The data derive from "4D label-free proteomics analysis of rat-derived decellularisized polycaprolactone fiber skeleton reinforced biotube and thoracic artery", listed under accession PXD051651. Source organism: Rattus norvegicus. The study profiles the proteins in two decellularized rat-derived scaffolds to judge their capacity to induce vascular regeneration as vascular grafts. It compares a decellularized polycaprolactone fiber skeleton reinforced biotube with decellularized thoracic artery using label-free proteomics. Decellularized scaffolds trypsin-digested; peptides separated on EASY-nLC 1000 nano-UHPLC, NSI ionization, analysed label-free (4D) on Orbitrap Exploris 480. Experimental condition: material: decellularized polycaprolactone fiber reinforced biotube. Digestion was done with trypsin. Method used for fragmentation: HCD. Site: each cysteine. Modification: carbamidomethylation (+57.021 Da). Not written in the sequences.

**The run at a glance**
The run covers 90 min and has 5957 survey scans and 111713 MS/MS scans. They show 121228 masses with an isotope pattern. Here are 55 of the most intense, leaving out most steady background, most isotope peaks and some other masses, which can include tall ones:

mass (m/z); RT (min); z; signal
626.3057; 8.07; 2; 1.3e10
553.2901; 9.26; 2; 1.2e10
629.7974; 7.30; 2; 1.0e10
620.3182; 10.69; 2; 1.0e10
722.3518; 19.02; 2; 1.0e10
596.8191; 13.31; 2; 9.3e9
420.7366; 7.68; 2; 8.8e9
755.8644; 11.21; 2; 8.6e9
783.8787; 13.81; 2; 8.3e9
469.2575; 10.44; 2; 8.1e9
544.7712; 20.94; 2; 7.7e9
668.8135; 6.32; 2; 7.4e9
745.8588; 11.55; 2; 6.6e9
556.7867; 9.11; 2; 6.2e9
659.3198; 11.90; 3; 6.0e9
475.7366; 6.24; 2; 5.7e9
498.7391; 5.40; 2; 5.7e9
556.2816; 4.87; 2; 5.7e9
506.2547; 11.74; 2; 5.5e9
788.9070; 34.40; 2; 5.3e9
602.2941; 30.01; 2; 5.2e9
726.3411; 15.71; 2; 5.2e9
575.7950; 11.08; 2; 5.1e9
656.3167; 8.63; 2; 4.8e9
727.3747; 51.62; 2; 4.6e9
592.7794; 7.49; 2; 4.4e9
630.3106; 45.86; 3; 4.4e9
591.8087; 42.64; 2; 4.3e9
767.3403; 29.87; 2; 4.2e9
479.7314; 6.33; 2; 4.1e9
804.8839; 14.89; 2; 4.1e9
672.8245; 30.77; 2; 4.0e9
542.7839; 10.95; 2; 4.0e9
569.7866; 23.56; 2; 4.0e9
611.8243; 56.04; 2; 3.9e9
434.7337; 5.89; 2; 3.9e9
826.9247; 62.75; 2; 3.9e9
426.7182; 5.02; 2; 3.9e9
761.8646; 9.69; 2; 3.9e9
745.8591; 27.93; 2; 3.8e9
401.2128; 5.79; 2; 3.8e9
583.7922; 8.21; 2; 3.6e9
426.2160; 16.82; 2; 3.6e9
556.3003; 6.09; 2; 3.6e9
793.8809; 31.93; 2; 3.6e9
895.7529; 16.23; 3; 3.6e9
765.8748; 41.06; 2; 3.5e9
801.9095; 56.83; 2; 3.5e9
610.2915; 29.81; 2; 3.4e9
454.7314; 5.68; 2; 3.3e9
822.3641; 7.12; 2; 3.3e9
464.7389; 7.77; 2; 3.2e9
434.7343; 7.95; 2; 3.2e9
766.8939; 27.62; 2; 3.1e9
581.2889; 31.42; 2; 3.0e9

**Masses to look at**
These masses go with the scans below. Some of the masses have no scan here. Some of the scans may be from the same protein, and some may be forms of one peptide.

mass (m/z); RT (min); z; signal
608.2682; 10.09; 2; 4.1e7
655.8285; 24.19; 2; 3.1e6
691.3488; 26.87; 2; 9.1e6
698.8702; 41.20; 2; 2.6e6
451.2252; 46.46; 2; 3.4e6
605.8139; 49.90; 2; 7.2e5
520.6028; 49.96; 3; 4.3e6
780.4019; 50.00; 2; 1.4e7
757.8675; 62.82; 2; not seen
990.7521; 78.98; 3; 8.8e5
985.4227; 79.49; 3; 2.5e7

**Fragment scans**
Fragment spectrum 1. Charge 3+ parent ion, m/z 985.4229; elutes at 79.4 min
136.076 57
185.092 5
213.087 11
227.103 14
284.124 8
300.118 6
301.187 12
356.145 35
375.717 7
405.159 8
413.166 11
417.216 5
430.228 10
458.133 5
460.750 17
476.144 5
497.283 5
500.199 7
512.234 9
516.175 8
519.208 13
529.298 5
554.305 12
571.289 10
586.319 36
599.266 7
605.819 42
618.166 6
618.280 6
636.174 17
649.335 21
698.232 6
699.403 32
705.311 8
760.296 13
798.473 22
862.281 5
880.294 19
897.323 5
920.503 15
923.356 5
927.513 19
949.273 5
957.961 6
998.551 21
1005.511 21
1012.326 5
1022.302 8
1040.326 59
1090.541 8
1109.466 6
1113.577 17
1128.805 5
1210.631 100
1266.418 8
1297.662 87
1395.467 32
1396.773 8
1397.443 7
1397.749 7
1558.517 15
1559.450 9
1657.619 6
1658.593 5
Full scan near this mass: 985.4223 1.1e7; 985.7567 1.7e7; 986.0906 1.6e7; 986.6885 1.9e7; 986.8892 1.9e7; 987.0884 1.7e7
Annotation:
- y3 +GPK, 301.187
- y4 +E, 430.228
- y5 +V, 529.298
- y6 +G, 586.319
- y7 +I, 699.403
- y8 +V, 798.473
- y9 +E, 927.513
- y10 +A, 998.551
- y11 +D, 1113.577
- y12 +P, 1210.631
- y12^2, 605.819
- y13 +S, 1297.662
- y13^2, 649.335
- y18^2, 957.961
- b4, 476.144
- b5 +C, 636.174
- b7 +PF, 880.294
- b8 +C, 1040.326
- b10 +PE, 1266.418
- b11 +E, 1395.467
- b12 +Y, 1558.517
- b4-H2O, 458.133
- b5-H2O, 618.166
- b7-H2O, 862.281
- a8, 1012.326
- int. SP, 185.092
- int. PD, 213.087
- int. PE, 227.103
- int. PDA, 284.124
- int. SPD, 300.118
- int. PEE, 356.145
- int. CPF, 405.159
- int. PDAE, 413.166
- int. PDAEV, 512.234
- int. CPEE, 516.175
- int. PEEY, 519.208
- int. PEEYV, 618.280
- int. PEEYVS, 705.311
- int. PFCPEE, 760.296
- immonium Y, 136.076
Proposed peptide: EGECCPFCPEEYVSPDAEVIGVEGPK
Certainty: 99%
Source protein: Collagen alpha-1(I) chain (Col1a1, P02454)

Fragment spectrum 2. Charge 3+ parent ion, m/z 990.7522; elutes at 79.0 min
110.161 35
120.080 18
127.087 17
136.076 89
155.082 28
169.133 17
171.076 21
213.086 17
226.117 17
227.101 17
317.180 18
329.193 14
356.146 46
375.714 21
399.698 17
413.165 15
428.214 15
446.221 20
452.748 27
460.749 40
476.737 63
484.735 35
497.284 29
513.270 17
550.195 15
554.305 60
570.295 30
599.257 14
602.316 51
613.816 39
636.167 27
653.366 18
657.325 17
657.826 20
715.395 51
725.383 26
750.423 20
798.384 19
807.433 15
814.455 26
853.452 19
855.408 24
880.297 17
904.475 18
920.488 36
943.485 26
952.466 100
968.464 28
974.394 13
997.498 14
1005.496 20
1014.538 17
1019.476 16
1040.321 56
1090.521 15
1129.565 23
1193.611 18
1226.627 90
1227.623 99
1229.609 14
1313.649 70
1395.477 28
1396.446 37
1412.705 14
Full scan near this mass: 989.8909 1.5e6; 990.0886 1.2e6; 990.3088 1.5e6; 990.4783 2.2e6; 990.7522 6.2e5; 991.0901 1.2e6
Relative to scan 1, this peptide measures about 15.99 Da heavier. Recurring here: that scan's b5, b7, b8 and b11. Shifted by that mass: that scan's y3 to 317.180, y4 to 446.221, y6 to 602.316, y7 to 715.395, y8 to 814.455.
Annotation:
- y3 +GP[+15.9949]K, 317.180
- y4 +E, 446.221
- y6 +GV, 602.316
- y7 +I, 715.395
- y8 +V, 814.455
- y9 +E, 943.485
- y10 +A, 1014.538
- y11 +D, 1129.565
- y12 +P, 1226.627
- y12^2, 613.816
- y13 +S, 1313.649
- y13^2, 657.325
- y14 +V, 1412.705
- b5, 636.167
- b7 +PF, 880.297
- b8 +C, 1040.321
- b11 +PEE, 1395.477
- y4-H2O, 428.214
- y10-NH3, 997.498
- int. PDAE, 413.165
- immonium F, 120.080
- immonium Y, 136.076
- y13^2 M+1, 657.826
- y12 M+1, 1227.623
Proposed peptide: EGECCPFCPEEYVSPDAEVIGVEGP[+15.9949]K
Certainty: 75%
Source protein: Collagen alpha-1(I) chain (Col1a1, P02454), if the peptide is right

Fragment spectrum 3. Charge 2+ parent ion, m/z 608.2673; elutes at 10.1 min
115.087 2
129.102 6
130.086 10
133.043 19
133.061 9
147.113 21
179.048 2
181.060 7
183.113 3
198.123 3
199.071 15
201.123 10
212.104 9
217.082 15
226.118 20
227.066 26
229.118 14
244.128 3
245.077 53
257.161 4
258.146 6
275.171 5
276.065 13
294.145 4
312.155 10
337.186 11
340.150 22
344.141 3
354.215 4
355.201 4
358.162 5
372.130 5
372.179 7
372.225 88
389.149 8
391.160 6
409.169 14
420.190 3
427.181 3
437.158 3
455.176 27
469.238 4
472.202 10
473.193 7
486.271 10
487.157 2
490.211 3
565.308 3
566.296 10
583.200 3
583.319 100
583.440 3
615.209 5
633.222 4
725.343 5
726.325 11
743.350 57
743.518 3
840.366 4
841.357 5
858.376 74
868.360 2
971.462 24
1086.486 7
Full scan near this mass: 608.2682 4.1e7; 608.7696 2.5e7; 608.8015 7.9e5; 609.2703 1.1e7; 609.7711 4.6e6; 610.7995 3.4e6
Annotation:
- y1 +K, 147.113
- y2 +Q, 275.171
- y3 +P, 372.225
- y4 +N, 486.271
- y5 +P, 583.319
- y6 +C, 743.350
- y6^2, 372.179
- y7 +D, 858.376
- y8 +L, 971.462
- y9 +D, 1086.486
- b2 +ED, 245.077
- b3 +L, 358.162
- b5 +DC, 633.222
- y1-H2O, 129.102
- y1-NH3, 130.086
- y2-H2O, 257.161
- y2-NH3, 258.146
- y3-H2O, 354.215
- y3-NH3, 355.201
- y4-NH3, 469.238
- y5-NH3, 566.296
- y6-NH3, 726.325
- y7-H2O, 840.366
- y7-NH3, 841.357
- b2-H2O, 227.066
- b3-H2O, 340.150
- b4-H2O, 455.176
- b5-H2O, 615.209
- a2, 217.082
- int. PQ-CO, 198.123
- int. DL-CO, 201.123
- int. PN, 212.104
- int. PQ, 226.118
- int. DL, 229.118
- int. DC, 276.065
- int. LDC, 389.149
- int. DCPN, 487.157
- immonium C(cam), 133.043
Proposed peptide: EDLDCPNPQK
Certainty: 99%
Source protein: Collagen alpha-1(I) chain (Col1a1, P02454)

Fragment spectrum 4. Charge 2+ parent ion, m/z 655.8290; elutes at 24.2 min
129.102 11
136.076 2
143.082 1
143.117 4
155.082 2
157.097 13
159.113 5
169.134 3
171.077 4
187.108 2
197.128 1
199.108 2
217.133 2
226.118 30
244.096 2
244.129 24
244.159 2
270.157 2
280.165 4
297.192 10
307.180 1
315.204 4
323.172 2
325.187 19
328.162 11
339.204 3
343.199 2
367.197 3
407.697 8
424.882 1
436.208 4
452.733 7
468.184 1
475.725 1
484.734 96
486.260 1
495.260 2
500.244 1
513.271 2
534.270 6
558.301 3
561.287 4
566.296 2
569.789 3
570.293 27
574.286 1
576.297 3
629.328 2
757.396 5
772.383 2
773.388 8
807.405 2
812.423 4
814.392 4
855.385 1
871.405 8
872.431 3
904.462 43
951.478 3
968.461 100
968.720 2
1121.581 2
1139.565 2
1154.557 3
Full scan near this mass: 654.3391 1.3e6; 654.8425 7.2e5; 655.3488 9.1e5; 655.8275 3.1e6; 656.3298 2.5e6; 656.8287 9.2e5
Annotation:
- y5, 513.271
- y6 +G, 570.293
- y8 +PM[+15.9949], 814.392
- y8^2, 407.697
- y9 +G, 871.405
- y9^2, 436.208
- y10 +P, 968.461
- y10^2, 484.734
- y11^2 +V, 534.270
- y12 +S, 1154.557
- b2 +GV, 157.097
- b3 +S, 244.129
- b4 +V, 343.199
- y5-H2O, 495.260
- y9-CH4SO, 807.405
- y10-CH4SO, 904.462
- y10-CH4SO^2, 452.733
- y10-H2O^2, 475.725
- b3-H2O, 226.118
- b4-H2O, 325.187
- a2, 129.102
- a4, 315.204
- int. PG, 155.082
- int. VS-CO, 159.113
- int. VP-CO, 169.134
- int. VS, 187.108
- int. VP, 197.128
Proposed peptide: GVSVPGPM[+15.9949]GPSGPR
Certainty: 80%
Competing matches: GVSVPGP[+15.9949]MGPSGPR (confidence 15%)
The fragments leave the site open.
Source protein: Collagen alpha-1(I) chain (Col1a1, P02454)

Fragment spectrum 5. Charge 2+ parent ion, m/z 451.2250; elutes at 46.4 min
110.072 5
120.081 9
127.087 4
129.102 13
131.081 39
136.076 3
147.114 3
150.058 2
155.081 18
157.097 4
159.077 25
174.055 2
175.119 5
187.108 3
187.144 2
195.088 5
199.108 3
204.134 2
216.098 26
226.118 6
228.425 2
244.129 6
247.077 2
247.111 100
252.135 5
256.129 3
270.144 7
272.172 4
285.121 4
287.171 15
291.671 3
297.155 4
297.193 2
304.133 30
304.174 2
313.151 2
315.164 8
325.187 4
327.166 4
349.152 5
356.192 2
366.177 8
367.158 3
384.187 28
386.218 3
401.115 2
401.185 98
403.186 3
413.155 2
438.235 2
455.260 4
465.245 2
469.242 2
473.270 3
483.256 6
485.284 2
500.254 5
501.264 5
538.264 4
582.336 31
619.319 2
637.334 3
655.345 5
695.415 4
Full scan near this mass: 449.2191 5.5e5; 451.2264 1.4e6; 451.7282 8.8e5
Annotation:
- y1 +M, 150.058
- y2 +P, 247.111
- y3 +G, 304.133
- y4 +P, 401.185
- y5 +V, 500.254
- b2 +SA, 159.077
- b3 +G, 216.098
- b4 +V, 315.164
- b6 +SV, 501.264
- b8 +PG, 655.345
- b4-H2O, 297.155
- b5-H2O, 384.187
- b6-H2O, 483.256
- b8-H2O, 637.334
- a2, 131.081
- a4, 287.171
- a6, 473.270
- int. PG-CO, 127.087
- int. GV-CO, 129.102
- int. PG, 155.081
- int. GV, 157.097
- int. VS, 187.108
- int. GVS-H2O, 226.118
- int. GVS, 244.129
- int. PGP, 252.135
Proposed peptide: SAGVSVPGPM
Certainty: 99%
Source protein: Collagen alpha-1(I) chain (Col1a1, P02454)

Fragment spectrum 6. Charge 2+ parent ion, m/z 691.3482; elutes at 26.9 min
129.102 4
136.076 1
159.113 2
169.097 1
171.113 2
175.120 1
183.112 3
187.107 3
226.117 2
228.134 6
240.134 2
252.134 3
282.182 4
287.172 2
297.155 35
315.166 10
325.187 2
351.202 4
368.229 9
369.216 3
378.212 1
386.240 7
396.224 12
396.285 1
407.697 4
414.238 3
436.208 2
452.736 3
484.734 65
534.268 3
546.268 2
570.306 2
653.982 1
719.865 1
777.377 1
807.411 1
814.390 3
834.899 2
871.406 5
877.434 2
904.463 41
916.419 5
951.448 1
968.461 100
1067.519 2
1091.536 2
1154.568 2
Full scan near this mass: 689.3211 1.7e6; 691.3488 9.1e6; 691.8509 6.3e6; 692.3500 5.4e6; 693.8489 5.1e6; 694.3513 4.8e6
Annotation:
- y1 +R, 175.120
- y6, 570.306
- y8 +PM[+15.9949], 814.390
- y8^2, 407.697
- y9 +G, 871.406
- y9^2, 436.208
- y10 +P, 968.461
- y10^2, 484.734
- y11 +V, 1067.519
- y11^2, 534.268
- y12 +S, 1154.568
- b3 +AGV, 228.134
- b4 +S, 315.166
- b5 +V, 414.238
- y9-CH4SO, 807.411
- y10-CH4SO, 904.463
- y10-CH4SO^2, 452.736
- b4-H2O, 297.155
- b5-H2O, 396.224
- a4, 287.172
- a5, 386.240
- int. VS-CO, 159.113
- int. VS-H2O, 169.097
- int. VS, 187.107
- int. PGP, 252.134
- int. VPGP, 351.202
Proposed peptide: AGVSVPGPM[+15.9949]GPSGPR
Certainty: 85%
Competing matches: AGVSVPGP[+15.9949]MGPSGPR (confidence 10%)
The fragments leave the site open.
Source protein: Collagen alpha-1(I) chain (Col1a1, P02454)

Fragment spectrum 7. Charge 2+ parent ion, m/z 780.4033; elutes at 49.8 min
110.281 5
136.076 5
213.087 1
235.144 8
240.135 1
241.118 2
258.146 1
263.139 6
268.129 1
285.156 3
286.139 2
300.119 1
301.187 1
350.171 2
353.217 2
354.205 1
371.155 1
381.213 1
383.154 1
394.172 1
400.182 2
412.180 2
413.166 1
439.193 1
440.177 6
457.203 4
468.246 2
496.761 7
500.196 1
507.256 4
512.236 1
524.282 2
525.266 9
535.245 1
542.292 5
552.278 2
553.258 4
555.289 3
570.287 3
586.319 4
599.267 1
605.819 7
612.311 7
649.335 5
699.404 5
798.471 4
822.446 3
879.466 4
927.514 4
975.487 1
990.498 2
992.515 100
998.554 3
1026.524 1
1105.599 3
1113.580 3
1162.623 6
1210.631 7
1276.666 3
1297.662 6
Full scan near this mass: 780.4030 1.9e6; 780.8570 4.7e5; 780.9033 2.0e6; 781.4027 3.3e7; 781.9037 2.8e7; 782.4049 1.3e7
Against scan 1, the neutral mass is about 1394.45 Da lighter. The peaks in common include scan 1's y8, y9, y10, y11, y12, y12^2, y13 and y13^2.
Annotation:
- y3 +GPK, 301.187
- y6 +GVE, 586.319
- y7 +I, 699.404
- y8 +V, 798.471
- y9 +E, 927.514
- y10 +A, 998.554
- y11 +D, 1113.580
- y12 +P, 1210.631
- y12^2, 605.819
- y13 +S, 1297.662
- y13^2, 649.335
- b2 +YV, 263.139
- b3 +S, 350.171
- a2, 235.144
- int. GVE-H2O, 268.129
- int. GVE, 286.139
- int. SPD, 300.119
- int. SPDA, 371.155
- int. PDAE, 413.166
- int. PDAEV, 512.236
- immonium Y, 136.076
Proposed peptide: YVSPDAEVIGVEGPK
Certainty: 99%
Source protein: Collagen alpha-1(I) chain (Col1a1, P02454)

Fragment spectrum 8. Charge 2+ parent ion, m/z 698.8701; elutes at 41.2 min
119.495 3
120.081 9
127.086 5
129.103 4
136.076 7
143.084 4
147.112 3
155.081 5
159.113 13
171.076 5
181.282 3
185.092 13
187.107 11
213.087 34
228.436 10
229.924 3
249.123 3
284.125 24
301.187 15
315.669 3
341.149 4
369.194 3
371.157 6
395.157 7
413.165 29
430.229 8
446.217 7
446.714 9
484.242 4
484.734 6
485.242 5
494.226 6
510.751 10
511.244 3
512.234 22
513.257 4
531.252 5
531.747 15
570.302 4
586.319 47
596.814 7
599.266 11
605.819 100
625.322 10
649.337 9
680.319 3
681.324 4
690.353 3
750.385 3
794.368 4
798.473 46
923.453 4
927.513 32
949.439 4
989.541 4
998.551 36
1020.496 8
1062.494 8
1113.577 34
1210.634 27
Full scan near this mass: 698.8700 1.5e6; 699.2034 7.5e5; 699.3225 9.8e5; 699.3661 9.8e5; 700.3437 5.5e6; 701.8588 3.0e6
Compared with scan 7, this peptide measures about 163.07 Da lighter. The peaks in common include that scan's y6, y8, y9, y10, y11, y12, y12^2 and y13^2. Shifted by that mass: that scan's b3 to 187.107 (b2 here).
Annotation:
- y1 +K, 147.112
- y3 +GP, 301.187
- y4 +E, 430.229
- y6 +GV, 586.319
- y8 +VI, 798.473
- y9 +E, 927.513
- y10 +A, 998.551
- y11 +D, 1113.577
- y12 +P, 1210.634
- y12^2, 605.819
- y13^2 +S, 649.337
- b2 +VS, 187.107
- b6, 599.266
- y1-H2O, 129.103
- y12-H2O^2, 596.814
- b7-H2O, 680.319
- a2, 159.113
- precursor-NH3^2, 690.353
- int. GP-CO, 127.086
- int. GP, 155.081
- int. SP, 185.092
- int. PD, 213.087
- int. PDA, 284.125
- int. SPDA, 371.157
- int. PDAE, 413.165
- int. PDAEV, 512.234
- int. PDAEVI, 625.322
Proposed peptide: VSPDAEVIGVEGPK
Certainty: 99%
Source protein: Collagen alpha-1(I) chain (Col1a1, P02454)

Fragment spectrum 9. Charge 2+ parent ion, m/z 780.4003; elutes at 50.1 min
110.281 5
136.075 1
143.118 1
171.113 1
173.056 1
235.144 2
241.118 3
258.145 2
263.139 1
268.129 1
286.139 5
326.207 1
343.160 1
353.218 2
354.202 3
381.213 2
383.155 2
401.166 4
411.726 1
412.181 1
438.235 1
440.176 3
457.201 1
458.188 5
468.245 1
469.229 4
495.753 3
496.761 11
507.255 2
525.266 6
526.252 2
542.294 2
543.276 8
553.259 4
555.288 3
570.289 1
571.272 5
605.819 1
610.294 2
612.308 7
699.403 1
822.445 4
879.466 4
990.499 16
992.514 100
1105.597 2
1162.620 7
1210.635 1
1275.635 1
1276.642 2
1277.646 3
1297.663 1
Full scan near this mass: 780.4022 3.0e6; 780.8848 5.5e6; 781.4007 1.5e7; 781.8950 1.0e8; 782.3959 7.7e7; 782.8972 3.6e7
Annotation:
- y7, 699.403
- y12, 1210.635
- y12^2, 605.819
- y13 +S, 1297.663
- b2 +YV, 263.139
- a2, 235.144
- immonium Y, 136.075
Proposed peptide: YVSPDAEVIGVEGPK
Certainty: 40%
Source protein: Collagen alpha-1(I) chain (Col1a1, P02454), if the peptide is right

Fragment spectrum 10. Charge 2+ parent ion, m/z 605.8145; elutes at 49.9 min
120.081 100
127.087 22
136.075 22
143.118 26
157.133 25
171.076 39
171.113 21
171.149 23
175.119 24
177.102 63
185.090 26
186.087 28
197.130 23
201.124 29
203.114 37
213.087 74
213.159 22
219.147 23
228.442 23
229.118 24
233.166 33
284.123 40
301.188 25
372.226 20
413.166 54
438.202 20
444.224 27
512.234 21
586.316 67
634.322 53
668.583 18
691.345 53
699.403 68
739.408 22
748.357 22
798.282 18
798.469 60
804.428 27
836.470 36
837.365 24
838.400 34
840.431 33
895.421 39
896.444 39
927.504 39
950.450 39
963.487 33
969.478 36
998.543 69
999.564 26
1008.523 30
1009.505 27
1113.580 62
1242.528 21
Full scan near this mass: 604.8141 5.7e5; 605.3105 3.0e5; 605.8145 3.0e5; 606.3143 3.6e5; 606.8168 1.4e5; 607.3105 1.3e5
Against scan 8, this peptide measures about 186.11 Da lighter. The peaks in common include that scan's y3, y6, y8, y9, y10 and y11. Shifted by that mass: scan 8's b6 to 413.166 (b4 here).
Annotation:
- y3 +GPK, 301.188
- y6 +GVE, 586.316
- y7 +I, 699.403
- y8 +V, 798.469
- y9 +E, 927.504
- y10 +A, 998.543
- y11 +D, 1113.580
- b2 +PD, 213.087
- b3 +A, 284.123
- b4 +E, 413.166
- b5 +V, 512.234
- a2, 185.090
Proposed peptide: PDAEVIGVEGPK
Certainty: 90%
Source protein: Collagen alpha-1(I) chain (Col1a1, P02454)

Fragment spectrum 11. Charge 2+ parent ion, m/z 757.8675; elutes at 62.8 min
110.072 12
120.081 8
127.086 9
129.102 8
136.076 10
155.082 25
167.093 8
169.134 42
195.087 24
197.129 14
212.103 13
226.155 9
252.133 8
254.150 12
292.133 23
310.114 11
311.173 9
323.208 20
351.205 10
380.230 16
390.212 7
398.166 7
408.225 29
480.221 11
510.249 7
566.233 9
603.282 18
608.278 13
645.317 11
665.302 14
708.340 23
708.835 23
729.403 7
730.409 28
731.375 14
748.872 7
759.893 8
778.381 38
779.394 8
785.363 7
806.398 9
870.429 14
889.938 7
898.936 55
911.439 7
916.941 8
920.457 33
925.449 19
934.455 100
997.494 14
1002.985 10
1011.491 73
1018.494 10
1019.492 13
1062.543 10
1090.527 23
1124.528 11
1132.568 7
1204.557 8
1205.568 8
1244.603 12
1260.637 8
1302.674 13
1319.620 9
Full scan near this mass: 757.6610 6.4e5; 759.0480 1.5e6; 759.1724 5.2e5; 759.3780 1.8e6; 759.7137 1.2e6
Annotation:
- y2 +CL, 292.133
- y5 +PDV, 603.282
- y6 +K, 731.375
- y8 +TW, 1018.494
- y10 +GE, 1204.557
- y12^2 +PN, 708.340
- b2 +VP, 197.129
- b3 +N, 311.173
- b10, 1124.528
- a2, 169.134
- precursor-H2O^2, 748.872
- y12^2 M+1, 708.835
- y8 M+1, 1019.492
- y10 M+1, 1205.568
Proposed peptide: VPNGETWKPDVCL
Certainty: 99%
Source protein: Collagen alpha-1(I) chain (Col1a1, P02454)

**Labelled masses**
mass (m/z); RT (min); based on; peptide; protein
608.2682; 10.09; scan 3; EDLDCPNPQK; Col1a1
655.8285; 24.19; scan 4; GVSVPGPM[+15.9949]GPSGPR (site uncertain); Col1a1
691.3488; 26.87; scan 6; AGVSVPGPM[+15.9949]GPSGPR (site uncertain); Col1a1
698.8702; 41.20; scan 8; VSPDAEVIGVEGPK; Col1a1
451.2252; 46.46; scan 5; SAGVSVPGPM; Col1a1
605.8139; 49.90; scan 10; PDAEVIGVEGPK; Col1a1
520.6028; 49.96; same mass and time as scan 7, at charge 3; YVSPDAEVIGVEGPK; Col1a1
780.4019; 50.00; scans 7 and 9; YVSPDAEVIGVEGPK; Col1a1
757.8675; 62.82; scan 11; VPNGETWKPDVCL; Col1a1
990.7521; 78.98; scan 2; EGECCPFCPEEYVSPDAEVIGVEGP[+15.9949]K (uncertain); Col1a1, if the peptide is right
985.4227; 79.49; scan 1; EGECCPFCPEEYVSPDAEVIGVEGPK; Col1a1

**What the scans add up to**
- Scans 1, 3, 4, 5, 6, 7, 8, 10 and 11: 9 peptides of Collagen alpha-1(I) chain (Col1a1, P02454). These scans cover residues 38-50, 68-77, 79-104 and 161-176 of its 1453 residues. Scans 2 and 9 may belong here too.